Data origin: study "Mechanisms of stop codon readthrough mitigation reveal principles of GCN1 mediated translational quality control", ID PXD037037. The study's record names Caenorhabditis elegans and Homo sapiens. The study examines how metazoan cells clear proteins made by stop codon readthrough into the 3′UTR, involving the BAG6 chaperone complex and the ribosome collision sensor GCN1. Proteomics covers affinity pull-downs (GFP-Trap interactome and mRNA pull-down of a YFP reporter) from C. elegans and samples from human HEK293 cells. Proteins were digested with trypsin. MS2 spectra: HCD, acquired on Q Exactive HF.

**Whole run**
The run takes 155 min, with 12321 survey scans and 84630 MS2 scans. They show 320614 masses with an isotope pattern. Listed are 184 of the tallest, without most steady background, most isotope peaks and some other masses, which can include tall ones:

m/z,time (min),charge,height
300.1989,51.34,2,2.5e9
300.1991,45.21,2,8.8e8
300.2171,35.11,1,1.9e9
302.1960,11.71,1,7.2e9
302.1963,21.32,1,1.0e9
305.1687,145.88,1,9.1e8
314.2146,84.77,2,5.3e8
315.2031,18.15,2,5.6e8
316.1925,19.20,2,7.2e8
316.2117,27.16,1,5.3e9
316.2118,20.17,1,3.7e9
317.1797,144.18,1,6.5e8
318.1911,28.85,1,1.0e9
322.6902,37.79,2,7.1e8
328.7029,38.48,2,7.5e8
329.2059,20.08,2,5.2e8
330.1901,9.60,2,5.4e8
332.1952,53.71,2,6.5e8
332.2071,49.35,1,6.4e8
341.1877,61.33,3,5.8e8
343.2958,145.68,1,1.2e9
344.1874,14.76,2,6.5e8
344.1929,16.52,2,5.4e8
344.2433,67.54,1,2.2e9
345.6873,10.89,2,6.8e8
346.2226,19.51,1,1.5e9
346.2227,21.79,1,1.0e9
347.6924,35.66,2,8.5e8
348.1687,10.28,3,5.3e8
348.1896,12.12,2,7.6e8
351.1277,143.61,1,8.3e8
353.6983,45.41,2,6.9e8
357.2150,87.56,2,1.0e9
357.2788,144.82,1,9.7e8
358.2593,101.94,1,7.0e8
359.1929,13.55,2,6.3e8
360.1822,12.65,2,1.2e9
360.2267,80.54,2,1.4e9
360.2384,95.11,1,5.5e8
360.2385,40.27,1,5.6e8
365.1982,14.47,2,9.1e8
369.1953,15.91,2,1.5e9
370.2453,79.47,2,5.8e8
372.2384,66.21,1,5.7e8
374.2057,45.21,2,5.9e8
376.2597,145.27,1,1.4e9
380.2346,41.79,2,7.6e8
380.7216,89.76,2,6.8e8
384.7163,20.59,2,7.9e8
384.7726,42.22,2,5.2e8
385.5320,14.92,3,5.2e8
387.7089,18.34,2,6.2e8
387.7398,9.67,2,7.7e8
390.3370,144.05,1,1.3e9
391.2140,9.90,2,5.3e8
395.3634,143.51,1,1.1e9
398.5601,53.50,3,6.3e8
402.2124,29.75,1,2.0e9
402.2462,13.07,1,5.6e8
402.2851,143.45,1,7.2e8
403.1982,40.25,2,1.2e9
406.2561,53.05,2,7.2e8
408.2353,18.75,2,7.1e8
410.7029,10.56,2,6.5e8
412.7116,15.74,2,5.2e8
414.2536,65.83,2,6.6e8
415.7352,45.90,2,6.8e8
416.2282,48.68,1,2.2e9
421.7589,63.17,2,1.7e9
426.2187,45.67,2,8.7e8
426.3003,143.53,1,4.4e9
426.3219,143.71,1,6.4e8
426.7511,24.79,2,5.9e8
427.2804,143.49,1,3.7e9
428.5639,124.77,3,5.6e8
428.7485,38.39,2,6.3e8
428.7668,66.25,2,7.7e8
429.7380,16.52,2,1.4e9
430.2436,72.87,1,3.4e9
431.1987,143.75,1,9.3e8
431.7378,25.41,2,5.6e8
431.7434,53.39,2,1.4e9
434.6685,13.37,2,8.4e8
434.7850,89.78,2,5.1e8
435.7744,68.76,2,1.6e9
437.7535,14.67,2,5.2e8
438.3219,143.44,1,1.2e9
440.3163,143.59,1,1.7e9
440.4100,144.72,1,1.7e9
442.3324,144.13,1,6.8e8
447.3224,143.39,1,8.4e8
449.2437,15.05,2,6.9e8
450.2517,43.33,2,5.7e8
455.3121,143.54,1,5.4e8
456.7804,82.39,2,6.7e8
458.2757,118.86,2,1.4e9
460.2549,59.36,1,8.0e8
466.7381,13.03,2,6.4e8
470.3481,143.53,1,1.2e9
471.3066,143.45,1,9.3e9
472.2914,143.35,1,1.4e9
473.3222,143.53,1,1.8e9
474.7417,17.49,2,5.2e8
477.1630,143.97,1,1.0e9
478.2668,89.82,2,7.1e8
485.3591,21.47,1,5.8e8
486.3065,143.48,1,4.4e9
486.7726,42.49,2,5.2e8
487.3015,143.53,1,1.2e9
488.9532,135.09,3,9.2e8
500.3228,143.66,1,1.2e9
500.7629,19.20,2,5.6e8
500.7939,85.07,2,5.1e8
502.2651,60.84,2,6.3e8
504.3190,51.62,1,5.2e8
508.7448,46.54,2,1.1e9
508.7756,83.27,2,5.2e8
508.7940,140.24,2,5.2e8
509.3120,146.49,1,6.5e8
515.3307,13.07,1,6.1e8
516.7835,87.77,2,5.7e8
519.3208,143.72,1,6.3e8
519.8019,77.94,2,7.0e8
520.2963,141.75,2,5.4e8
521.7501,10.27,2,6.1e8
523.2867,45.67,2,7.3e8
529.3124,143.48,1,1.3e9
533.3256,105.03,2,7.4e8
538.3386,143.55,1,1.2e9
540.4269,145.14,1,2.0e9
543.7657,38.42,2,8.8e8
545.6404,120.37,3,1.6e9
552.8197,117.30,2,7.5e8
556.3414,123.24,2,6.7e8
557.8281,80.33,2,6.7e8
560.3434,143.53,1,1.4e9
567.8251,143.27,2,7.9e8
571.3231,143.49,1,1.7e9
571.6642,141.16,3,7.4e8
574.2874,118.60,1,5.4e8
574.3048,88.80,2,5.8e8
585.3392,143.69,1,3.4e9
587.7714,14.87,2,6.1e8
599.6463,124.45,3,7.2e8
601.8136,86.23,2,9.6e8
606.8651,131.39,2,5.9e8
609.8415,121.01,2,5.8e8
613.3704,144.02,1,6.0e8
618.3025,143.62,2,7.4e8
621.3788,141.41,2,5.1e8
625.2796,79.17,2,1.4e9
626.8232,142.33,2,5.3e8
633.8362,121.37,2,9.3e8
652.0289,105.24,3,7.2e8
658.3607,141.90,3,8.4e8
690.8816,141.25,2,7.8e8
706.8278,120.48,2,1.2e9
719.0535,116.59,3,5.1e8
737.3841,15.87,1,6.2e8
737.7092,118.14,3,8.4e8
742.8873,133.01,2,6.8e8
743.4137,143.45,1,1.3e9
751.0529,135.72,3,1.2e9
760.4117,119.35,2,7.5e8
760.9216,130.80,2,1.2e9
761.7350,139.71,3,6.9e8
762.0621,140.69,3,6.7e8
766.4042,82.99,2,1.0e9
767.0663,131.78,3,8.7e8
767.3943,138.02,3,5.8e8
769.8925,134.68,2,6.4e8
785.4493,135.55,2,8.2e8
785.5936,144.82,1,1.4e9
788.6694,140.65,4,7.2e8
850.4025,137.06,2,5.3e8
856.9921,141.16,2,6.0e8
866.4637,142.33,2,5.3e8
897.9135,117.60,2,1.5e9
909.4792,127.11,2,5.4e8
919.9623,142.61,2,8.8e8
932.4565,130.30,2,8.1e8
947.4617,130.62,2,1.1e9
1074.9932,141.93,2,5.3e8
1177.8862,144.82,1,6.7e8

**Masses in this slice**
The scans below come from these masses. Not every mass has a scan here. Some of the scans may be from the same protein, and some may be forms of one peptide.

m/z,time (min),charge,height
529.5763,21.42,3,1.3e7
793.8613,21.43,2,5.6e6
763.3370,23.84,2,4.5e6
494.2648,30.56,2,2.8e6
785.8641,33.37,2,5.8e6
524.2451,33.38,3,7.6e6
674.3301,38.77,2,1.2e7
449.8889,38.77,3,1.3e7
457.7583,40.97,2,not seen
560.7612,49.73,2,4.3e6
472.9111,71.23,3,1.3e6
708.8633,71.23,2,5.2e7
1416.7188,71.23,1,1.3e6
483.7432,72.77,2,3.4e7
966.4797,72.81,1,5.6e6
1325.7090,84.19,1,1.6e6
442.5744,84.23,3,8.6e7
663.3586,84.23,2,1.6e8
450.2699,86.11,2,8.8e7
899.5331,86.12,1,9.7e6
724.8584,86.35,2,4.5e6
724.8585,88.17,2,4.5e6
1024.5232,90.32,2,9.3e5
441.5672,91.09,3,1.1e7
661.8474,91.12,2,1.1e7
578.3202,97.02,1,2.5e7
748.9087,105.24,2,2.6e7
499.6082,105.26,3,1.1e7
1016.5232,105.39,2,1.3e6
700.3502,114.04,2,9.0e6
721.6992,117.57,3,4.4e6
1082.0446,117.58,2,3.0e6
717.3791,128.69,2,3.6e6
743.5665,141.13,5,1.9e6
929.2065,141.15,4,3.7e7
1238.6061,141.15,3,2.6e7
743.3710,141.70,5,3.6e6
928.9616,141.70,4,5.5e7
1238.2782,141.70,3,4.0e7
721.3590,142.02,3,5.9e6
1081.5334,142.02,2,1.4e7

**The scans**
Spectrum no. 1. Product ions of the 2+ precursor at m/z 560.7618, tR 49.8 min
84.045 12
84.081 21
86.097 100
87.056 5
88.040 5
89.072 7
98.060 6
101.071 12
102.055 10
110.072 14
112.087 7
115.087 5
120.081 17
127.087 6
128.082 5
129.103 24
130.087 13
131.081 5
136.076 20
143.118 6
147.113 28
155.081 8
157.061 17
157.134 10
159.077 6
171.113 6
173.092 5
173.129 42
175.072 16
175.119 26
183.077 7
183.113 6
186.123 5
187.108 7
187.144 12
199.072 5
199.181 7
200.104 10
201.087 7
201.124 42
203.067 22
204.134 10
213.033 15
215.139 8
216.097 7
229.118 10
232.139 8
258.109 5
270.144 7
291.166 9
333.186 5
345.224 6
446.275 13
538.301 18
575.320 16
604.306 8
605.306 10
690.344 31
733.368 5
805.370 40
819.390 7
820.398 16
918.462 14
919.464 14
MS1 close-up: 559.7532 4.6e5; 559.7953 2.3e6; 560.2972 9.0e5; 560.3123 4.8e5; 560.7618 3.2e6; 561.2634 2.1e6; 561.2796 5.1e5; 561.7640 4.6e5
Match: SDLDDETIGR - 99%
Source protein: Intermediate filament protein ifb-1 (ifb-1, Q19289)
Annotated peaks: {"imm. L/I": 86.097, "y7": 805.370, "y6": 690.344, "y1": 175.119, "b2": 203.067, "y5": 575.320, "a2": 175.072, "y8+i": 919.464, "y8": 918.462, "y4": 446.275, "imm. E-18": 84.045, "imm. E": 102.055, "y2": 232.139, "imm. R-17": 112.087, "y3": 345.224, "imm. D": 88.040}

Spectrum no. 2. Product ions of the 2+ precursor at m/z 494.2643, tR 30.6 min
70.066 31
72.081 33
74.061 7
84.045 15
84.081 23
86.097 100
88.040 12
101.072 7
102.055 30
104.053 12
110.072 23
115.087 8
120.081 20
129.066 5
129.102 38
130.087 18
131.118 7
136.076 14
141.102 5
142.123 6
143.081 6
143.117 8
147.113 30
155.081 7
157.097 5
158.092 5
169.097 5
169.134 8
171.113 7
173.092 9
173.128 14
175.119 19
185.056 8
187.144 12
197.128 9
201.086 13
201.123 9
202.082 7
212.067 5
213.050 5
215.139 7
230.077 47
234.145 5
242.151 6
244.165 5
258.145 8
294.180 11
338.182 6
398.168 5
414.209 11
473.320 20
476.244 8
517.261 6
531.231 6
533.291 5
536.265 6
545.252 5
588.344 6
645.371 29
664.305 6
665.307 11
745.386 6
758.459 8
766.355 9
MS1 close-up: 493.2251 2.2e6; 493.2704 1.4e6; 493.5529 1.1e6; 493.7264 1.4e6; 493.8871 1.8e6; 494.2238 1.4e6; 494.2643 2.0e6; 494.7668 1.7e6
Match: DNIGDLRGK - 99%
Source protein: Intermediate filament protein ifb-1 (ifb-1, Q19289)
Annotated peaks: {"imm. L/I": 86.097, "b2": 230.077, "y1-18": 129.102, "y1": 147.113, "y6": 645.371, "imm. K-17": 84.081, "y4": 473.320, "y1-17": 130.087, "a1": 88.040, "y7": 758.459, "a2": 202.082, "y5": 588.344, "b2-17": 213.050, "b2-18": 212.067}

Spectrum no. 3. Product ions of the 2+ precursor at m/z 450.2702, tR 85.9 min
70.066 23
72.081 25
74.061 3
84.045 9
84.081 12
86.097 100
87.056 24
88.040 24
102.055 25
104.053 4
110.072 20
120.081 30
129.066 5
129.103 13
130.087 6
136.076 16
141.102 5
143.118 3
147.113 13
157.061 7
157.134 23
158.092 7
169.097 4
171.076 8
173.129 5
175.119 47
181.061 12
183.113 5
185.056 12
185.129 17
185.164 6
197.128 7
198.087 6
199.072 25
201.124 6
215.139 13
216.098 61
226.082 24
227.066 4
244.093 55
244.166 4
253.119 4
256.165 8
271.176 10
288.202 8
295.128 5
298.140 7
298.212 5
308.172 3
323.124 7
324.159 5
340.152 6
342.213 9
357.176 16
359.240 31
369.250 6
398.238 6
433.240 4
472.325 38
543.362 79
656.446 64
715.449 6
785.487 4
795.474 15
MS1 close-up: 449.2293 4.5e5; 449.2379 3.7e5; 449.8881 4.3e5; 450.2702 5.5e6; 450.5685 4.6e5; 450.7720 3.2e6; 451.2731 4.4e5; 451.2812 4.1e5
Match: NELALAIR - 98%
Source protein: Intermediate filament protein ifb-1 (ifb-1, Q19289) (or a close relative)
Annotated peaks: {"imm. L/I": 86.097, "y5": 543.362, "y6": 656.446, "a2": 216.098, "b2": 244.093, "y1": 175.119, "y4": 472.325, "y3": 359.240, "imm. E": 102.055, "b2-18": 226.082, "a1": 87.056, "int(LA-28)": 157.134, "int(LA)": 185.129, "b3": 357.176, "y2-17": 271.176, "imm. E-18": 84.045, "y3-17": 342.213, "int(ALA)": 256.165, "y2": 288.202, "y1-17": 158.092, "b3-17": 340.152, "int(LALA)": 369.250, "int(LAL)": 298.212, "b2-17": 227.066, "y7": 785.487}

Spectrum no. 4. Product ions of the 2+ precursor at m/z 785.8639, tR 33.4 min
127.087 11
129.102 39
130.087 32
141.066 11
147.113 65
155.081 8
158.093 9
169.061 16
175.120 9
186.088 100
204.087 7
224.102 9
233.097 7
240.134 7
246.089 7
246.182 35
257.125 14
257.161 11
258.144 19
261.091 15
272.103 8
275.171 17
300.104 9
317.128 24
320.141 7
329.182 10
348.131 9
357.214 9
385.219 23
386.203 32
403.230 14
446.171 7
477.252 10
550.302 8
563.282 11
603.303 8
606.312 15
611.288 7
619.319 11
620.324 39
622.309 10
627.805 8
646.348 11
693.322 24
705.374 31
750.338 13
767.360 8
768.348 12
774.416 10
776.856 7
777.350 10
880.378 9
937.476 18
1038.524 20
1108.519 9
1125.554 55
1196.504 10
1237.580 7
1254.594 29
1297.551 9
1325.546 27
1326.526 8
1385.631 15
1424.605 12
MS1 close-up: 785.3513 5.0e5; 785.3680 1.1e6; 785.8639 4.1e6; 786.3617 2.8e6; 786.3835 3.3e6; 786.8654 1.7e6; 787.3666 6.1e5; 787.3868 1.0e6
Match: ANMESTYQRDEVK - 99%
Source protein: Intermediate filament protein ifb-1 (ifb-1, Q19289)
Annotated peaks: {"b2": 186.088, "y1": 147.113, "y9": 1125.554, "y1-18": 129.102, "y2": 246.182, "y1-17": 130.087, "y10": 1254.594, "b11": 1325.546, "y11^2": 693.322, "b3": 317.128, "y8": 1038.524, "y7": 937.476, "b2-17": 169.061, "y11": 1385.631, "int(ME)": 261.091, "y12^2": 750.338, "b12": 1424.605, "y5": 646.348, "y9^2": 563.282, "y6": 774.416, "parent-17^2": 777.350, "b10": 1196.504, "y9-17": 1108.519, "a11": 1297.551, "y3-18": 357.214, "b3-17": 300.104, "a2": 158.093, "y10^2": 627.805, "int(ME-28)": 233.097, "parent-18^2": 776.856, "y10-17": 1237.580, "b4": 446.171, "int(NM)": 246.089}

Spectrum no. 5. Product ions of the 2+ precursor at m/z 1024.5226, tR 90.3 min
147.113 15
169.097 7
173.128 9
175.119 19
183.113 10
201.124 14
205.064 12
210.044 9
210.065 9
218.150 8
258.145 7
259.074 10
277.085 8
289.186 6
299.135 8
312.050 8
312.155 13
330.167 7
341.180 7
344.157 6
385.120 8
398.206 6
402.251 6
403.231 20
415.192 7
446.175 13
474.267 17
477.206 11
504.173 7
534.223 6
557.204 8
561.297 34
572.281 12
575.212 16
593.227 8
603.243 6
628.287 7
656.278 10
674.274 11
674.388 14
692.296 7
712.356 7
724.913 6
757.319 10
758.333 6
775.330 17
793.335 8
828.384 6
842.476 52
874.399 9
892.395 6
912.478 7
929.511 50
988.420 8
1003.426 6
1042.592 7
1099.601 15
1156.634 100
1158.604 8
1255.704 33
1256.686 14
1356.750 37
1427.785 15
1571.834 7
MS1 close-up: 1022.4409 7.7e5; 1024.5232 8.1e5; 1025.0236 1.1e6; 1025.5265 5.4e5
Match: VTEM[Oxidation]GSATVGGISPALSANAAK - 99%
Source protein: Intermediate filament protein ifb-1 (ifb-1, Q19289)
Annotated peaks: {"y13": 1156.634, "y9": 842.476, "y10": 929.511, "y15": 1356.750, "y6": 561.297, "y14": 1255.704, "y4": 403.231, "b8-18": 775.330, "y5": 474.267, "y12": 1099.601, "y1": 147.113, "y16": 1427.785, "b2": 201.124, "y7": 674.388, "b3-18": 312.155, "int(M[Oxidation]G)": 205.064, "b4": 477.206, "b7-18": 674.274, "int(EM[Oxidation]-18)": 259.074, "b2-18": 183.113, "b9-18": 874.399, "a2": 173.128, "y2": 218.150, "int(EM[Oxidation])": 277.085, "b8": 793.335, "y11": 1042.592, "b3": 330.167, "y18": 1571.834, "int(PA)": 169.097, "b7": 692.296, "y10-17": 912.478, "int(TVG)": 258.145, "int(SANA)": 344.157, "y3": 289.186, "b5": 534.223, "b6-18": 603.243}

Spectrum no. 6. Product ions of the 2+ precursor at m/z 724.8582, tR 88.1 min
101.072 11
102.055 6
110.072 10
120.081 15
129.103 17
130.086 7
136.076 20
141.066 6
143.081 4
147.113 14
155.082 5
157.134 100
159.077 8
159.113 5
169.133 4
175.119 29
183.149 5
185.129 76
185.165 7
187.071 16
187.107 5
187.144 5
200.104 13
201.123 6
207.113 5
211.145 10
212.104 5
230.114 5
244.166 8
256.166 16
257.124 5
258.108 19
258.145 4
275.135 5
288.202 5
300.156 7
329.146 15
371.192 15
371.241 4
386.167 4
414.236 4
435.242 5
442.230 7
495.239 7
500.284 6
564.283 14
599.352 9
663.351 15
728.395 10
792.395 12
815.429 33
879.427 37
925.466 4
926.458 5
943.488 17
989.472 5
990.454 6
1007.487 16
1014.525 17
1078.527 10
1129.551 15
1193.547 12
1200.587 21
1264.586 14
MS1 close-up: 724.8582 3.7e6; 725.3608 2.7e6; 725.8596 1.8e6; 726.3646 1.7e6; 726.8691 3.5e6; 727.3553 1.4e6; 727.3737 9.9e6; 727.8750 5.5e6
Match: AIADAQSEVEM[Oxidation]LR - 99%
Source protein: Intermediate filament protein ifb-1 (ifb-1, Q19289)
Annotated peaks: {"a2": 157.134, "b2": 185.129, "y7": 879.427, "y7-64": 815.429, "y1": 175.119, "y11-64": 1200.587, "int(ADA)": 258.108, "y9-64": 1014.525, "y8-64": 943.488, "int(AD)": 187.071, "b3": 256.166, "y8": 1007.487, "b4": 371.192, "y10-64": 1129.551, "y5": 663.351, "y11": 1264.586, "y4": 564.283, "int(AQ)": 200.104, "y10": 1193.547, "y6": 792.395, "imm. Q": 101.072, "y6-64": 728.395, "y9": 1078.527, "y5-64": 599.352, "int(AD-28)": 159.077, "y8-18^2": 495.239, "int(IAD)": 300.156, "b5": 442.230, "y4-64": 500.284, "imm. E": 102.055, "y8-17": 990.454, "y3": 435.242, "y2": 288.202, "y8-18": 989.472, "a5": 414.236, "y3-64": 371.241, "int(ADAQ)": 386.167}

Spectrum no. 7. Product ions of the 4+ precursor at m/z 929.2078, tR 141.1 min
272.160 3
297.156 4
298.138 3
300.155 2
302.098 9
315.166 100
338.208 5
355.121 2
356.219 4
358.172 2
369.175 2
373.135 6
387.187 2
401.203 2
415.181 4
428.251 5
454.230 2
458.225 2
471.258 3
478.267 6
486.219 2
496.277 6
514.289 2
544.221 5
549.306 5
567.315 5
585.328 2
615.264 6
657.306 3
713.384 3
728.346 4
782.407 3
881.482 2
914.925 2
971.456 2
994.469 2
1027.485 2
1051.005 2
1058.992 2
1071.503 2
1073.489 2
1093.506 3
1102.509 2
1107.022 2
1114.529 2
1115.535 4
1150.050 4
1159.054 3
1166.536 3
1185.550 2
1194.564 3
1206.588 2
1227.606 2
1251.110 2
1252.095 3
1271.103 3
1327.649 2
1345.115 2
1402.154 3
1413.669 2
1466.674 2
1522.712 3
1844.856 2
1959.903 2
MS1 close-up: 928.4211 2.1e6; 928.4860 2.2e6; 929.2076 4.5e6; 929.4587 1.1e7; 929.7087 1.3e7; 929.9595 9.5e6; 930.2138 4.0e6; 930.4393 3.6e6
Match: EILGTAQSVGC[Carbamidomethyl]TIDGQHPHDIIESIAN[Deamidated]GEIEIPAQ - 85%; alternatively none of these - 15%
Source protein: Large ribosomal subunit protein uL11 (rpl-12, P61866)
Annotated peaks: {"y3": 315.166, "int(N[Deamidated]GE)": 302.098, "b5-18": 496.277, "int(AN[Deamidated]GE)": 373.135, "b3-18": 338.208, "b6-18": 567.315, "y4": 428.251, "int(N[Deamidated]GEI)": 415.181, "b21^2": 1115.535, "b3": 356.219, "y3-18": 297.156, "int(LGT)": 272.160, "y3-17": 298.138, "b24-18^2": 1271.103, "b8-18": 782.407, "b29^2": 1522.712, "b7": 713.384, "int(IAN[Deamidated])": 300.155, "int(ESIA)": 401.203, "b6": 585.328, "b5": 514.289, "b25-18^2": 1327.649, "b9-18": 881.482, "int(TIDG)": 387.187, "b20^2": 1058.992, "int(GTAQ)": 358.172, "b21-17^2": 1107.022}

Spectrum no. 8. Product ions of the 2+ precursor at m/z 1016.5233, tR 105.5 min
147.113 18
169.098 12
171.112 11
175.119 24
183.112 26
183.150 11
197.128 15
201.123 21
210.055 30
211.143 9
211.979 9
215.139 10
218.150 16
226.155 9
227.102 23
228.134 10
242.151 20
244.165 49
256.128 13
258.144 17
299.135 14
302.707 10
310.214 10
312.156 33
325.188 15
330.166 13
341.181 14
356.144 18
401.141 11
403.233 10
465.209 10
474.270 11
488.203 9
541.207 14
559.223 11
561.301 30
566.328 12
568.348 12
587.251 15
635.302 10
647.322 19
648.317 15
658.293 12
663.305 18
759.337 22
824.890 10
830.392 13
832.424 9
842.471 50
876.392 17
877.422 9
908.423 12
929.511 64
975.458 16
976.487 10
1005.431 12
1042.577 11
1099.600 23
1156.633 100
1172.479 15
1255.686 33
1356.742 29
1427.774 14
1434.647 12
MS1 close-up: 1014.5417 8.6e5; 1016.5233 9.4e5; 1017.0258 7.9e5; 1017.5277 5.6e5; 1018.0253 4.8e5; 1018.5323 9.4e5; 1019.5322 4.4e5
Against scan 5, the neutral mass is about 16.00 Da lighter. Shared peaks include that scan's y9, y10, y11, y12, y13, y14, y15 and y16.
Match: VTEMGSATVGGISPALSANAAK - 99%
Source protein: Intermediate filament protein ifb-1 (ifb-1, Q19289)
Annotated peaks: {"y13": 1156.633, "y10": 929.511, "y9": 842.471, "y14": 1255.686, "b3-18": 312.156, "y6": 561.301, "y15": 1356.742, "b2-18": 183.112, "y12": 1099.600, "b8-18": 759.337, "b2": 201.123, "y1": 147.113, "int(TVG)": 258.144, "y2": 218.150, "b6-18": 587.251, "y16": 1427.774, "b3": 330.166, "int(SPA)": 256.128, "b7-18": 658.293, "int(PA)": 169.098, "y11": 1042.577, "int(GI)": 171.112, "y5": 474.270, "int(GGI)": 228.134, "y4": 403.233}

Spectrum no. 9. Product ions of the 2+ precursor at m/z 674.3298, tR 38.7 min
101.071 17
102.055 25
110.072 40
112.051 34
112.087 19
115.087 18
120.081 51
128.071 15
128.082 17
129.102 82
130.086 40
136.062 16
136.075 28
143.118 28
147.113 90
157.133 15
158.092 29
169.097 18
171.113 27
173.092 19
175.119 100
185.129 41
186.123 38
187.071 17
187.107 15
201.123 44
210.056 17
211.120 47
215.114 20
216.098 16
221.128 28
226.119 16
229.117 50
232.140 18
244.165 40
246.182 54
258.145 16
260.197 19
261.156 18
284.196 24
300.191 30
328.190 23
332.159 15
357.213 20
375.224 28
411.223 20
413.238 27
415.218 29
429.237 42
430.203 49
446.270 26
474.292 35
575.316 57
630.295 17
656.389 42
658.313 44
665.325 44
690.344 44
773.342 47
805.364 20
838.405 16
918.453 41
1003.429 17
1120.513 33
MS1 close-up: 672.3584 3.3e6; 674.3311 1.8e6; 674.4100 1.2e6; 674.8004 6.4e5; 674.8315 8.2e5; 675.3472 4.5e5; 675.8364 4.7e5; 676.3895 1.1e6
Compared with scan 1, this peptide measures about 227.14 Da heavier. Shared peaks include that scan's y1, y2, y4, y5, y6, y7 and y8. Moved by the same mass: scan 1's b2 to 430.203 (b4 here).
Match: ARSDLDDETIGR - 99%
Source protein: Intermediate filament protein ifb-1 (ifb-1, Q19289)
Annotated peaks: {"y1": 175.119, "y5": 575.316, "b4": 430.203, "b2-17": 211.120, "b7": 773.342, "parent-18^2": 665.325, "y6": 690.344, "b6": 658.313, "y8": 918.453, "y10": 1120.513, "y1-17": 158.092, "y4": 446.270, "imm. E": 102.055, "y7": 805.364, "y2-17": 215.114, "imm. R-17": 112.087, "y2": 232.140, "b9": 1003.429, "y11-17^2": 630.295}

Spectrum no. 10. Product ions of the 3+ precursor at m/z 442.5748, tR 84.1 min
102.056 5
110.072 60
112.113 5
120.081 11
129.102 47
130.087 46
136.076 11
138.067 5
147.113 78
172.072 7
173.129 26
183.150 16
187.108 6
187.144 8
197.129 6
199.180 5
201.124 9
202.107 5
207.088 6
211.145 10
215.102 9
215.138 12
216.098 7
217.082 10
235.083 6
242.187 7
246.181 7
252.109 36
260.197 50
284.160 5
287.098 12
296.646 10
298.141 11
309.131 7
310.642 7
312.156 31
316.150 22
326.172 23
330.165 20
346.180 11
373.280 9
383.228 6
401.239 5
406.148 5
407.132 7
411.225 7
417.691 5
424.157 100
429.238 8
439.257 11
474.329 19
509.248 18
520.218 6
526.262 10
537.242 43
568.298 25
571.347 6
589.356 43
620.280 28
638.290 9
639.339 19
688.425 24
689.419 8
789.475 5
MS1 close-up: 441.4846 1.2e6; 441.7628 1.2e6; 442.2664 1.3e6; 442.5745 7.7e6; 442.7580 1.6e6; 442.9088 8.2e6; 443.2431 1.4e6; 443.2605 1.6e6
Match: HNGDLTVDTIIK - 99%
Source protein: Large ribosomal subunit protein uL11 (rpl-12, P61866)
Annotated peaks: {"b4": 424.157, "y1": 147.113, "imm. H": 110.072, "y2": 260.197, "y1-18": 129.102, "y1-17": 130.087, "b5": 537.242, "y5": 589.356, "b2": 252.109, "int(DLT-18)": 312.156, "b6-18": 620.280, "int(TV-28)": 173.129, "y6": 688.425, "int(TVD)": 316.150, "int(DLT)": 330.165, "y4": 474.329, "a5": 509.248, "int(NGD)": 287.098, "int(LT)": 215.138, "int(TVD-18)": 298.141, "int(DT)": 217.082, "y3": 373.280, "int(TV)": 201.124, "int(VD)": 215.102, "b6": 638.290, "int(DLTV)": 429.238, "y3^2": 187.144, "b6-18^2": 310.642, "int(NG)": 172.072, "b4-17": 407.132, "y2-18": 242.187, "b3": 309.131, "int(VD-28)": 187.108, "b5-17": 520.218, "b2-17": 235.083, "int(LT-18)": 197.129, "y5-18": 571.347, "b8-18^2": 417.691, "b4-18": 406.148, "y7": 789.475}

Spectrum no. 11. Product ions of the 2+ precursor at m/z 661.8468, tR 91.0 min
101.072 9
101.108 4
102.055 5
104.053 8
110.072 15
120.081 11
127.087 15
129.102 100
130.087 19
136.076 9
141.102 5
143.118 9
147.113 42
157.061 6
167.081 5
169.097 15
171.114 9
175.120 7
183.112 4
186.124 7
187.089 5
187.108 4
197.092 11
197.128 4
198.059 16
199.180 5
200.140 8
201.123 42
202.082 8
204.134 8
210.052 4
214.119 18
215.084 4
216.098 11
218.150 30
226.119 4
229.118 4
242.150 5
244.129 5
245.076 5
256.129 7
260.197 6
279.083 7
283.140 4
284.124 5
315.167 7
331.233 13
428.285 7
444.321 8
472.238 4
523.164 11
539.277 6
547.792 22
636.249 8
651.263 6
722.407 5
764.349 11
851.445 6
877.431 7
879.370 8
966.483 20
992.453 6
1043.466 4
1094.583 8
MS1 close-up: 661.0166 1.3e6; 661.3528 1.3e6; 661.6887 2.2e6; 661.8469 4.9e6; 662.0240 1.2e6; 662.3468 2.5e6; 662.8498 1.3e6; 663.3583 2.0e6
Match: DIKDEYDIIAK - 99%
Source protein: Intermediate filament protein ifb-1 (ifb-1, Q19289)
Annotated peaks: {"y1-18": 129.102, "y1": 147.113, "a2": 201.123, "y2": 218.150, "y9^2": 547.792, "y8": 966.483, "y1-17": 130.087, "y3": 331.233, "b6": 764.349, "int(DEYD)": 523.164, "imm. Y": 136.076, "y2-18": 200.140, "y9": 1094.583, "y4": 444.321, "b7": 879.370, "y7": 851.445, "y9-17^2": 539.277, "b8": 992.453, "imm. E": 102.055, "y6": 722.407, "b2": 229.118, "b4": 472.238, "imm. K": 101.108}

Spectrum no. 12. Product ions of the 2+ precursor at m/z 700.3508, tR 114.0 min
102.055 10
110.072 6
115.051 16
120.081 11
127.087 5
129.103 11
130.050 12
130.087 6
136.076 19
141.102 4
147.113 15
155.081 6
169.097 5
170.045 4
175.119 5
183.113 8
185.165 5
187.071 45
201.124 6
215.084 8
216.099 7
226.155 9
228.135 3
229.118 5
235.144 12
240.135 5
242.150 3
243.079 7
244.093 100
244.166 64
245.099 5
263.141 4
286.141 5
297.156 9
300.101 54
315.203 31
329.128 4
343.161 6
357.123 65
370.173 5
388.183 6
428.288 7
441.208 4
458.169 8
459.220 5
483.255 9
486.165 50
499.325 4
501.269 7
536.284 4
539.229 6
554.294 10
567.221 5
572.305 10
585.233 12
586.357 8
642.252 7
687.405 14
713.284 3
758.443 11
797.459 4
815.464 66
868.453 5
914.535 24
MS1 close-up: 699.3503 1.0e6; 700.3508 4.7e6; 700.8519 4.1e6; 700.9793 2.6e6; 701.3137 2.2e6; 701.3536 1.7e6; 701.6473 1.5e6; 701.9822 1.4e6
Match: C[Pyro-carbamidomethyl]VGGEVGATSALAPK - 75%; alternatively none of these - 25%
Source protein: Large ribosomal subunit protein uL11 (rpl-12, P61866), if the peptide is right
Annotated peaks: {"int(GGE)": 244.093, "y9": 815.464, "b4": 357.123, "y2": 244.166, "b3": 300.101, "b5": 486.165, "int(GE)": 187.071, "y3": 315.203, "y10": 914.535, "int(GG)": 115.051, "y1": 147.113, "y7": 687.405, "b6": 585.233, "y1-18": 129.103, "y8": 758.443, "imm. E": 102.055, "y2-18": 226.155, "a5": 458.169, "a2": 215.084, "y6": 586.357, "b2": 243.079, "b7": 642.252, "y4": 428.288, "y1-17": 130.087, "int(EV-28)": 201.124, "int(VGGE)": 343.161, "int(AP)": 169.097, "int(GEV)": 286.141, "int(EV)": 229.118, "b6-18": 567.221, "y5": 499.325, "a4": 329.128, "int(AP-28)": 141.102, "y9-18": 797.459, "b8": 713.284, "int(VGA)": 228.135}

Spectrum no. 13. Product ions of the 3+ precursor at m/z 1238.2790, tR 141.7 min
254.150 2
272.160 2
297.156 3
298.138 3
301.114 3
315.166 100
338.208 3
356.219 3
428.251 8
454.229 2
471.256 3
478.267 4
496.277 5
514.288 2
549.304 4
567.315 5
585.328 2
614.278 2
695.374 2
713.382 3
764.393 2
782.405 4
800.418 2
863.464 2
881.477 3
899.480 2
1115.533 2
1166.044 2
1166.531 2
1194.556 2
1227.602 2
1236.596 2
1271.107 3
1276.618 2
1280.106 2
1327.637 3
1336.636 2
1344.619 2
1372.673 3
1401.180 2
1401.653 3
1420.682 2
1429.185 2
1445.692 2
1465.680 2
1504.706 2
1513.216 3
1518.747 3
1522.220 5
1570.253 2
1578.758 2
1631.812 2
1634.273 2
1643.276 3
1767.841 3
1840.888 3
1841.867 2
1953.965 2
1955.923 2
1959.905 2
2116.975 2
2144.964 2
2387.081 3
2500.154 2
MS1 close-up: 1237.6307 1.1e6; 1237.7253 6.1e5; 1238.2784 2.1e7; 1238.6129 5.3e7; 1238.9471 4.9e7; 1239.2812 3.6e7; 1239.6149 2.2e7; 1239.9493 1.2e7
Compared with scan 7, the neutral mass is about 0.99 Da lighter. Recurring here: scan 7's b3, b5, b6, b7, b21^2, y3 and y4. Shifted by that mass, divided by the ion's charge: scan 7's b29^2 to 1522.220.
Match: EILGTAQSVGC[Carbamidomethyl]TIDGQHPHDIIESIANGEIEIPAQ - 99%
Source protein: Large ribosomal subunit protein uL11 (rpl-12, P61866)
Annotated peaks: {"y3": 315.166, "y4": 428.251, "b5-18": 496.277, "b29^2": 1522.220, "b6-18": 567.315, "b8-18": 782.405, "b31^2": 1643.276, "b7": 713.382, "y3-18": 297.156, "b9-18": 881.477, "b25-18^2": 1327.637, "b3-18": 338.208, "b24-18^2": 1271.107, "b29-18^2": 1513.216, "y3-17": 298.138, "int(DGQ)": 301.114, "b3": 356.219, "b17": 1767.841, "b21^2": 1115.533, "b6": 585.328, "b5": 514.288, "b7-18": 695.374, "b25^2": 1336.636, "b23-18^2": 1227.602, "int(LGT-18)": 254.150, "b31-18^2": 1634.273, "b8": 800.418, "b30^2": 1578.758, "b24^2": 1280.106, "int(LGT)": 272.160, "b30-17^2": 1570.253, "b27-17^2": 1420.682, "b23^2": 1236.596, "b14": 1445.692, "b9": 899.480, "b27^2": 1429.185, "b20": 2116.975}

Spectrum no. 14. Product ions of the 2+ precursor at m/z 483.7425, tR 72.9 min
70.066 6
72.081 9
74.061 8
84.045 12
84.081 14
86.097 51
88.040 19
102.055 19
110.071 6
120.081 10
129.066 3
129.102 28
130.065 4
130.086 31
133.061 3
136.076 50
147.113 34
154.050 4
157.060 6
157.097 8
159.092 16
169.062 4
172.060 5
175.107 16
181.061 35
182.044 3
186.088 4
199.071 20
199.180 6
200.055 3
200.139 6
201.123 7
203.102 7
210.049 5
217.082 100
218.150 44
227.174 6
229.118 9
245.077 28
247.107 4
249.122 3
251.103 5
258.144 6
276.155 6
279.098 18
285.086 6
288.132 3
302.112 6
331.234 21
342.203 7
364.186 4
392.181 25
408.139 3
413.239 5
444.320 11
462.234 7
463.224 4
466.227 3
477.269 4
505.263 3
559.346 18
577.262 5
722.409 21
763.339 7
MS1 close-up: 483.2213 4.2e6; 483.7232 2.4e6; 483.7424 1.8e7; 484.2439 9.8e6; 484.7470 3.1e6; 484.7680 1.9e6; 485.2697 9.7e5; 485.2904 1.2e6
Compared with scan 11, the neutral mass is about 356.21 Da lighter. The peaks in common include that scan's y1, y2, y3, y4 and y6. Moved by the same mass: that scan's b6 to 408.139 (b3 here).
Match: DEYDIIAK - 99%
Source protein: Intermediate filament protein ifb-1 (ifb-1, Q19289)
Annotated peaks: {"a2": 217.082, "imm. L/I": 86.097, "imm. Y": 136.076, "y2": 218.150, "y1": 147.113, "y1-17": 130.086, "y1-18": 129.102, "b2": 245.077, "int(YDI)": 392.181, "y6": 722.409, "y3": 331.234, "a1": 88.040, "imm. E": 102.055, "int(YD)": 279.098, "y5": 559.346, "imm. K-17": 84.081, "imm. E-18": 84.045, "y4": 444.320, "int(DI)": 229.118, "int(DII)": 342.203, "y2-17": 201.123, "y2-18": 200.139, "int(II-28)": 199.180, "int(II)": 227.174, "int(YD-28)": 251.103, "int(DIIA)": 413.239, "b3": 408.139, "int(YDII)": 505.263}

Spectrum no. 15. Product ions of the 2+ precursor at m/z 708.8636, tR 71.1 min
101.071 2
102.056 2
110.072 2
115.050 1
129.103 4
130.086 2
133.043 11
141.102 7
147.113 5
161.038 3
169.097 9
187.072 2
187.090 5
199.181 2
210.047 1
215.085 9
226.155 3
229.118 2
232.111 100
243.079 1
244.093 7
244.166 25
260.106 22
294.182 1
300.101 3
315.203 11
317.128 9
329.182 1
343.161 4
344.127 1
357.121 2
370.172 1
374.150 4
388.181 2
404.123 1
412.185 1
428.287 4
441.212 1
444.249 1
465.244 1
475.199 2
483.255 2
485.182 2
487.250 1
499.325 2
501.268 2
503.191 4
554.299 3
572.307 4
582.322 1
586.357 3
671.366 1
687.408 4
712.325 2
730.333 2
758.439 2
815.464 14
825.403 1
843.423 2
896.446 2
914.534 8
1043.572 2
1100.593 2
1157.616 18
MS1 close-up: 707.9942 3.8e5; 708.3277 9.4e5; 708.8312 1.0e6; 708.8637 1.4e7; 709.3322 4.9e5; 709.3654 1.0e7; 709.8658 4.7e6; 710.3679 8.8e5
Match: C[Carbamidomethyl]VGGEVGATSALAPK - 99%
Source protein: Large ribosomal subunit protein uL11 (rpl-12, P61866)
Annotated peaks: {"a2": 232.111, "y2": 244.166, "b2": 260.106, "y13": 1157.616, "y9": 815.464, "a1": 133.043, "y3": 315.203, "b3": 317.128, "int(AP)": 169.097, "y10": 914.534, "int(GGE)": 244.093, "int(AP-28)": 141.102, "y1": 147.113, "y4": 428.287, "b5": 503.191, "int(VGGE)": 343.161, "y1-18": 129.103, "b4": 374.150, "y7": 687.408, "y6": 586.357, "y2-18": 226.155, "y1-17": 130.086, "y5": 499.325, "y8": 758.439, "b5-18": 485.182, "y12": 1100.593, "a5": 475.199, "imm. E": 102.056, "y11": 1043.572, "int(GE)": 187.072, "int(EV)": 229.118, "int(GG)": 115.050, "int(VGAT)": 329.182}

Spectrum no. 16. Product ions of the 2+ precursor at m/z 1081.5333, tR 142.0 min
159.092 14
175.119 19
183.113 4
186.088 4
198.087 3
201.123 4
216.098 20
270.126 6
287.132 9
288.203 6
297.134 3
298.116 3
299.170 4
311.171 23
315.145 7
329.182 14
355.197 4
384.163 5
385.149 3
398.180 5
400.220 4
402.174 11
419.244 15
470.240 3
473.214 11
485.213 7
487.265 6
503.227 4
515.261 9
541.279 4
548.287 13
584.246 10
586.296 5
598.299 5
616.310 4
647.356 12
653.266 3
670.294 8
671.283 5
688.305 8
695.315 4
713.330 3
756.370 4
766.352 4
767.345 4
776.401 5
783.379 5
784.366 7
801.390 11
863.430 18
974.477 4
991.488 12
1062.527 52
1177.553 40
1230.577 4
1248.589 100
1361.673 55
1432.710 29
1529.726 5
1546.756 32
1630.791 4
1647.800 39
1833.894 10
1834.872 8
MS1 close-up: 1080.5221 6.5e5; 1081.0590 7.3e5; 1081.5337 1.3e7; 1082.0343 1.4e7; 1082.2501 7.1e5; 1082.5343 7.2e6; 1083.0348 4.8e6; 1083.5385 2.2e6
Match: ISQWTNAIADAQSEVEMLR - 99%
Source protein: Intermediate filament protein ifb-1 (ifb-1, Q19289)
Annotated peaks: {"y11": 1248.589, "y12": 1361.673, "y9": 1062.527, "y10": 1177.553, "y15": 1647.800, "y14": 1546.756, "y13": 1432.710, "b3-18": 311.171, "int(SQ)": 216.098, "y1": 175.119, "y7": 863.430, "y3": 419.244, "b3": 329.182, "imm. W": 159.092, "y4": 548.287, "y5": 647.356, "y8": 991.488, "b7": 801.390, "int(WTNA)": 473.214, "int(SQW)": 402.174, "y16": 1833.894, "b4": 515.261, "b7-17": 784.366, "int(QW)": 315.145, "y2": 288.203, "a4": 487.265, "y6": 776.401, "b7-18": 783.379, "y14-17": 1529.726, "b5-18": 598.299, "int(TNAI)": 400.220, "b2-18": 183.113, "int(NAI)": 299.170, "b5": 616.310, "y11-18": 1230.577, "b2": 201.123, "int(NA)": 186.088, "int(SQWT)": 503.227, "int(SQ-18)": 198.087, "b6-17": 713.330}

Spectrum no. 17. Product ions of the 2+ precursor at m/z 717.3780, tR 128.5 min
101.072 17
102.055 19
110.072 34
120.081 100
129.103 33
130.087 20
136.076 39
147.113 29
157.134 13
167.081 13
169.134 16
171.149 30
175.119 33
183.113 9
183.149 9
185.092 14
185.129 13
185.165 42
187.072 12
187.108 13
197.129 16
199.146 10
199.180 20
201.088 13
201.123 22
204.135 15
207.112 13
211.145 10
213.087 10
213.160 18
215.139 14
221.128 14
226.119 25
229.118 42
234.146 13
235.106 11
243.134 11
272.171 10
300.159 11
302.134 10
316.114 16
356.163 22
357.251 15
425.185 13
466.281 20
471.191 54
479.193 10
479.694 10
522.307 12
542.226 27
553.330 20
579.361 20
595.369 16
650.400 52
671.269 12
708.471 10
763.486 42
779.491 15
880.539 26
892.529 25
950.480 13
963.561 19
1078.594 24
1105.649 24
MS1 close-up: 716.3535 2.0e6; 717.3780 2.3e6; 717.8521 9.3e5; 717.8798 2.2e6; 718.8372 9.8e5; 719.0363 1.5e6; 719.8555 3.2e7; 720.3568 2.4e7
Match: [Gln->pyro-Glu]-QMLDAEIAIYRK - 99%
Source protein: Intermediate filament protein ifb-1 (ifb-1, Q19289)
Annotated peaks: {"b4": 471.191, "y5": 650.400, "y6": 763.486, "imm. Y": 136.076, "y1-18": 129.103, "y1": 147.113, "b5": 542.226, "y7": 892.529, "y9": 1078.594, "b3": 356.163, "y4": 579.361, "y3": 466.281, "y1-17": 130.087, "imm. E": 102.055, "y8": 963.561, "imm. Q": 101.072, "int(DAE)": 316.114, "b9-18": 950.480, "b6": 671.269}

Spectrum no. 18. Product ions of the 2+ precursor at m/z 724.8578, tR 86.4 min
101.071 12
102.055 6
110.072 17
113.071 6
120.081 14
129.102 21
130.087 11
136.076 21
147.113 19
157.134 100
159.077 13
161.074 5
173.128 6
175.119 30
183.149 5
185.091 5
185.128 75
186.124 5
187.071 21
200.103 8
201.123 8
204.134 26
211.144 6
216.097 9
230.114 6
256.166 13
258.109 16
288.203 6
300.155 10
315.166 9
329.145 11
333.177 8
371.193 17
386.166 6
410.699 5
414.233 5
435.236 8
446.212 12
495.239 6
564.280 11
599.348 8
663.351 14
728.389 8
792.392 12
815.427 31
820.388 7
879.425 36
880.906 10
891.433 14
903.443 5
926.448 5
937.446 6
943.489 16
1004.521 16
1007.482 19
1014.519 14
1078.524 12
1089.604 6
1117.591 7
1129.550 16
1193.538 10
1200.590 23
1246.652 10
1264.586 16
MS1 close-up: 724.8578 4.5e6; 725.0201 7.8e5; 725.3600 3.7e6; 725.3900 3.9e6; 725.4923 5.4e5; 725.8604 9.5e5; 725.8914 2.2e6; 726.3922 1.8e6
Same precursor as scan 6, but 2 min earlier. Shared peaks include scan 6's y4, y5, y6, y7, y8, y9, y10 and y11.
Match: AIADAQSEVEM[Oxidation]LR - 99%
Source protein: Intermediate filament protein ifb-1 (ifb-1, Q19289)
Annotated peaks: {"a2": 157.134, "b2": 185.128, "y7": 879.425, "y7-64": 815.427, "y1": 175.119, "y11-64": 1200.590, "int(AD)": 187.071, "y8": 1007.482, "b4": 371.193, "int(ADA)": 258.109, "y8-64": 943.489, "y11": 1264.586, "y10-64": 1129.550, "y9-64": 1014.519, "y5": 663.351, "int(AD-28)": 159.077, "b3": 256.166, "y6": 792.392, "y9": 1078.524, "imm. Q": 101.071, "y4": 564.280, "y10": 1193.538, "int(IAD)": 300.155, "int(QS)": 216.097, "y5-64": 599.348, "y6-64": 728.389, "y3": 435.236, "int(AQ)": 200.103, "y2": 288.203, "y8-18^2": 495.239, "int(ADAQ)": 386.166, "imm. E": 102.055}

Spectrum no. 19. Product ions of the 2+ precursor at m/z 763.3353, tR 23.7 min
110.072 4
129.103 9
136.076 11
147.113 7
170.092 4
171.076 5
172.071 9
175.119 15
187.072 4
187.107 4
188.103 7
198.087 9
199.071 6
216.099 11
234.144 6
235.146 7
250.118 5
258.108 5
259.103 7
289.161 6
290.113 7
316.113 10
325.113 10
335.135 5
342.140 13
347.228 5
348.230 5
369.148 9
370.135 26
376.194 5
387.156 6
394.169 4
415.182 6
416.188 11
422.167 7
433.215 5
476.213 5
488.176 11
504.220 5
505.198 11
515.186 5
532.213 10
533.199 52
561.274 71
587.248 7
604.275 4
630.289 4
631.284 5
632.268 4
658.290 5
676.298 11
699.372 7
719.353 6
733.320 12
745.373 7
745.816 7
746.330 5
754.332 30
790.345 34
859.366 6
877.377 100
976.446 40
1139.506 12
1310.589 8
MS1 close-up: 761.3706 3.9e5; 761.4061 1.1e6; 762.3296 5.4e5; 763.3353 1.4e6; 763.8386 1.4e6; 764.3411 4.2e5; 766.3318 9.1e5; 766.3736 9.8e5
Match: QSGNYVSGGN[Deamidated]GAGSGGR - 99%
Source protein: Intermediate filament protein ifb-1 (ifb-1, Q19289)
Annotated peaks: {"y11": 877.377, "y7": 561.274, "b5-17": 533.199, "y12": 976.446, "y10": 790.345, "parent-18^2": 754.332, "b4-17": 370.135, "y1": 175.119, "y13": 1139.506, "y9": 733.320, "imm. Y": 136.076, "y5-17": 416.188, "b2": 216.099, "y8": 676.298, "b5-18": 532.213, "b2-18": 198.087, "int(GN)": 172.071, "b4-18": 369.148, "y15": 1310.589, "int(SGN)": 259.103, "a2": 188.103, "int(SGNY)": 422.167, "b2-17": 199.071, "y3": 289.161, "y11-18": 859.366, "int(GNY)": 335.135, "y8-18": 658.290, "y4": 376.194, "y5": 433.215, "b6-18": 631.284, "int(VS)": 187.107, "b6-17": 632.268}

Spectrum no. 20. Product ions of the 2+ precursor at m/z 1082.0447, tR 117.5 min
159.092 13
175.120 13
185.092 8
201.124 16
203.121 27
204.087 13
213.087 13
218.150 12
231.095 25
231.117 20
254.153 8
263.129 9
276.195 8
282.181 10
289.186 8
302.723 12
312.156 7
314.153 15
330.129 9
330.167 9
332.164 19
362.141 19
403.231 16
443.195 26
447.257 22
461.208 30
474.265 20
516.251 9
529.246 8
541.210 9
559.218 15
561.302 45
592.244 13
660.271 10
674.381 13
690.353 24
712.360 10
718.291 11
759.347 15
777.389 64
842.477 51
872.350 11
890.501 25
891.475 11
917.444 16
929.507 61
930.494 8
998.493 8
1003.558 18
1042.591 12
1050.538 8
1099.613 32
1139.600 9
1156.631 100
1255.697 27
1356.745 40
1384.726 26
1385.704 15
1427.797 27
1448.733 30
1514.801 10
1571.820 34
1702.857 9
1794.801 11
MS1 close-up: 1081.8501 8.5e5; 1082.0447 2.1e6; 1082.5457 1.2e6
Compared with scan 8, this peptide measures about 131.04 Da heavier. The peaks in common include scan 8's y9, y10, y11, y12, y13, y14, y15 and y16. Shifted by that mass: scan 8's b2 to 332.164 (b3 here), b3 to 461.208 (b4 here).
Match: MVTEMGSATVGGISPALSANAAK - 99%
Source protein: Intermediate filament protein ifb-1 (ifb-1, Q19289)
Annotated peaks: {"y13": 1156.631, "y10": 929.507, "y9": 842.477, "y6": 561.302, "y15": 1356.745, "y18": 1571.820, "y12": 1099.613, "b4": 461.208, "y16": 1427.797, "a2": 203.121, "y14": 1255.697, "b4-18": 443.195, "y5": 474.265, "b2": 231.117, "b3": 332.164, "y2-17": 201.124, "y4": 403.231, "b3-18": 314.153, "b5": 592.244, "y7": 674.381, "y2": 218.150, "y11": 1042.591, "b7-18": 718.291, "int(PAL)": 282.181, "y17": 1514.801, "int(VTE)": 330.167, "y13-17": 1139.600, "y19": 1702.857, "int(SP)": 185.092, "y3": 289.186, "int(VTE-18)": 312.156}

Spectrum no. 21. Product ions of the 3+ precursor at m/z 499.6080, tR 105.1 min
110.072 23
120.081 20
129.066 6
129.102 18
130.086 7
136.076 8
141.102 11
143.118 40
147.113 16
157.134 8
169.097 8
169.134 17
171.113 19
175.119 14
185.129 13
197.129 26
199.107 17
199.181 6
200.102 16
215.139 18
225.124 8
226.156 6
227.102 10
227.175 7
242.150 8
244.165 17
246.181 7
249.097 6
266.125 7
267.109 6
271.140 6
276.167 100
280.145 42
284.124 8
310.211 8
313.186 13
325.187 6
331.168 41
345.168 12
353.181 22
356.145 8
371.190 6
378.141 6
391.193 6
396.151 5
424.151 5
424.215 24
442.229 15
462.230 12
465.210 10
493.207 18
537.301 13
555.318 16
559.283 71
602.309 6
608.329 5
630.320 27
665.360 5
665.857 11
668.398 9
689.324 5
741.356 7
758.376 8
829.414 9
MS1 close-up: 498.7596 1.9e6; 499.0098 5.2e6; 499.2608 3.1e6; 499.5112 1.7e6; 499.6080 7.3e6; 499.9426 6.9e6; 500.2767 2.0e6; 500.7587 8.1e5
Match: ELQALLAQAPADTR - 99%
Source protein: Intermediate filament protein ifb-1 (ifb-1, Q19289)
Annotated peaks: {"y2": 276.167, "y5": 559.283, "y5^2": 280.145, "y6": 630.320, "b4-18": 424.215, "b3-18": 353.181, "a2": 215.139, "int(QA)": 200.102, "b5": 555.318, "b4": 442.229, "y1": 175.119, "int(LQA)": 313.186, "b5-18": 537.301, "int(AL)": 185.129, "y4": 462.230, "int(AP-28)": 141.102, "y8": 829.414, "b6": 668.398, "y7": 758.376, "int(AP)": 169.097, "int(LQ)": 242.150, "int(AL-28)": 157.134, "int(PAD)": 284.124, "b2-18": 225.124, "int(LL)": 227.175, "y7-17": 741.356, "int(LL-28)": 199.181, "y3": 391.193, "b3": 371.190, "y5-18^2": 271.140}

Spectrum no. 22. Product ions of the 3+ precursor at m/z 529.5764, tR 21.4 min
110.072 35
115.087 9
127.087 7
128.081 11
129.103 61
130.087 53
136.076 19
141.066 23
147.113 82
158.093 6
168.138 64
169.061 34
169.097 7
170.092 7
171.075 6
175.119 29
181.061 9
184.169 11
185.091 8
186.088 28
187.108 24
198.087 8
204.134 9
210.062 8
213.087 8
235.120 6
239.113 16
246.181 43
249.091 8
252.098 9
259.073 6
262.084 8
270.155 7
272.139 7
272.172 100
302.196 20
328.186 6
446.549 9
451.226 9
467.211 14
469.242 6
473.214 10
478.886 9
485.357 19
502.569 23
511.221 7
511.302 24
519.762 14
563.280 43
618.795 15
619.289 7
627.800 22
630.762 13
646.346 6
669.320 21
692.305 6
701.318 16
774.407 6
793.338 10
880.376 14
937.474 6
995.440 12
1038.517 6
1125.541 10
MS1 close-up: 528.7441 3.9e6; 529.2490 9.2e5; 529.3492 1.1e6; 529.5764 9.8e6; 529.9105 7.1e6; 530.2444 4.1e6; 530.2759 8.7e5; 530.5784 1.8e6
Relative to scan 4, this peptide measures about 15.99 Da heavier. Recurring here: scan 4's y2, y5, y6, y7, y8, y9, y9^2 and y10^2. Shifted by that mass, divided by the ion's charge: scan 4's y11^2 to 701.318.
Match: ANM[Oxidation]ESTYQRDEVK - 99%
Source protein: Intermediate filament protein ifb-1 (ifb-1, Q19289)
Annotated peaks: {"y1": 147.113, "y1-18": 129.103, "y1-17": 130.087, "y9^2": 563.280, "y2": 246.181, "b2-17": 169.061, "b2": 186.088, "y10^2": 627.800, "y11-64^2": 669.320, "imm. Y": 136.076, "y11^2": 701.318, "y10-18^2": 618.795, "y8^2": 519.762, "y9": 1125.541, "y10-17^2": 619.289, "a2": 158.093, "y11-18^2": 692.305, "y8": 1038.517, "y7^2": 469.242, "y7": 937.474, "y6": 774.407, "y5": 646.346}

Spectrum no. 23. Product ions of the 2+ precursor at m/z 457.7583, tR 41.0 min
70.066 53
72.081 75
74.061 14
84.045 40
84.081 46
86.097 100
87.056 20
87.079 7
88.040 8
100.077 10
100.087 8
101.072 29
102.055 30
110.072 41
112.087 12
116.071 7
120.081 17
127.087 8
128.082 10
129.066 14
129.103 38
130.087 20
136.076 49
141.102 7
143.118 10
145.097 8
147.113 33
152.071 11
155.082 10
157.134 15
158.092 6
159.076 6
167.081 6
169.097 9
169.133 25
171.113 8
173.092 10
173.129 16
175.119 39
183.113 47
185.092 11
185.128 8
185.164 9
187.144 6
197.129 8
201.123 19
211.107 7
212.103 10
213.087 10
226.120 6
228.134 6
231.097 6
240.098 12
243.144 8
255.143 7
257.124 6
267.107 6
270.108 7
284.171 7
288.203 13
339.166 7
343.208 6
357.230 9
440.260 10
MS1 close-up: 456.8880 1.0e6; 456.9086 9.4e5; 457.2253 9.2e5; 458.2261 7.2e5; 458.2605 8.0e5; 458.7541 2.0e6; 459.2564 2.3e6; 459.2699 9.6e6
Match: unknown

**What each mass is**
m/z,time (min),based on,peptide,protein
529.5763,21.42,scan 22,ANM[Oxidation]ESTYQRDEVK,ifb-1
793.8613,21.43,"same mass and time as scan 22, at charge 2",ANM[Oxidation]ESTYQRDEVK,ifb-1
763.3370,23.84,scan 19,QSGNYVSGGN[Deamidated]GAGSGGR,ifb-1
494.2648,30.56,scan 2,DNIGDLRGK,ifb-1
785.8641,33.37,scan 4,ANMESTYQRDEVK,ifb-1
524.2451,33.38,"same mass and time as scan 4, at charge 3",ANMESTYQRDEVK,ifb-1
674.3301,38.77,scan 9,ARSDLDDETIGR,ifb-1
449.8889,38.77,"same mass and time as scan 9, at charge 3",ARSDLDDETIGR,ifb-1
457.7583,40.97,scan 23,unlabelled,-
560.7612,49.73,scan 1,SDLDDETIGR,ifb-1
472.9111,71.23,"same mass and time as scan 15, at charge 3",C[Carbamidomethyl]VGGEVGATSALAPK,rpl-12
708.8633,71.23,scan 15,C[Carbamidomethyl]VGGEVGATSALAPK,rpl-12
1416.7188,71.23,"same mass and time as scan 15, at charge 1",C[Carbamidomethyl]VGGEVGATSALAPK,rpl-12
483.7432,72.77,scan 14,DEYDIIAK,ifb-1
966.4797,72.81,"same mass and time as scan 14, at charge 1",DEYDIIAK,ifb-1
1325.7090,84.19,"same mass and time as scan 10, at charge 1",HNGDLTVDTIIK,rpl-12
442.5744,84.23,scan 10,HNGDLTVDTIIK,rpl-12
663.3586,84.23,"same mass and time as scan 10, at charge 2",HNGDLTVDTIIK,rpl-12
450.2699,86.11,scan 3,NELALAIR,ifb-1 (or a close relative)
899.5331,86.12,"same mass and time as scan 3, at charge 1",NELALAIR,ifb-1 (or a close relative)
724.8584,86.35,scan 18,AIADAQSEVEM[Oxidation]LR,ifb-1
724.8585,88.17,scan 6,AIADAQSEVEM[Oxidation]LR,ifb-1
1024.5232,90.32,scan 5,VTEM[Oxidation]GSATVGGISPALSANAAK,ifb-1
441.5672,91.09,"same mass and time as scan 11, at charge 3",DIKDEYDIIAK,ifb-1
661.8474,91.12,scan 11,DIKDEYDIIAK,ifb-1
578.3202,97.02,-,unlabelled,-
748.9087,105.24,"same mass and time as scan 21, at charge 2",ELQALLAQAPADTR,ifb-1
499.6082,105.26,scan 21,ELQALLAQAPADTR,ifb-1
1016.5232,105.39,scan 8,VTEMGSATVGGISPALSANAAK,ifb-1
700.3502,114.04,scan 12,C[Pyro-carbamidomethyl]VGGEVGATSALAPK (uncertain),"rpl-12, if the peptide is right"
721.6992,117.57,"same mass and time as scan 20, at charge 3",MVTEMGSATVGGISPALSANAAK,ifb-1
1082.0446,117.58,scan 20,MVTEMGSATVGGISPALSANAAK,ifb-1
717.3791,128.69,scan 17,[Gln->pyro-Glu]-QMLDAEIAIYRK,ifb-1
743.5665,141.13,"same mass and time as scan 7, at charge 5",EILGTAQSVGC[Carbamidomethyl]TIDGQHPHDIIESIAN[Deamidated]GEIEIPAQ,rpl-12
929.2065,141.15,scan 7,EILGTAQSVGC[Carbamidomethyl]TIDGQHPHDIIESIAN[Deamidated]GEIEIPAQ,rpl-12
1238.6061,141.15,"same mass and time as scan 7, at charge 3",EILGTAQSVGC[Carbamidomethyl]TIDGQHPHDIIESIAN[Deamidated]GEIEIPAQ,rpl-12
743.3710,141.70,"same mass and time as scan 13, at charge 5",EILGTAQSVGC[Carbamidomethyl]TIDGQHPHDIIESIANGEIEIPAQ,rpl-12
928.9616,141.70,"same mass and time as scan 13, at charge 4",EILGTAQSVGC[Carbamidomethyl]TIDGQHPHDIIESIANGEIEIPAQ,rpl-12
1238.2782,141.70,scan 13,EILGTAQSVGC[Carbamidomethyl]TIDGQHPHDIIESIANGEIEIPAQ,rpl-12
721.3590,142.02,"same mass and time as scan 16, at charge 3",ISQWTNAIADAQSEVEMLR,ifb-1
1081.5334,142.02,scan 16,ISQWTNAIADAQSEVEMLR,ifb-1

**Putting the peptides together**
- Scans 1, 2, 3, 4, 5, 6, 8, 9, 11, 14, 16, 17, 18, 19, 20, 21 and 22: 14 peptides of Intermediate filament protein ifb-1 (ifb-1, Q19289). These scans cover residues 30-46, 50-72, 184-202, 229-240, 267-280, 285-303, 327-339, 343-351 and 413-424 of its 589 residues. 1 of the peptides could also come from a close relative.
- Scans 7, 10, 13 and 15: 3 peptides of Large ribosomal subunit protein uL11 (rpl-12, P61866). These scans cover residues 17-31, 100-111 and 131-165 of its 165 residues. Scan 12 may belong here too.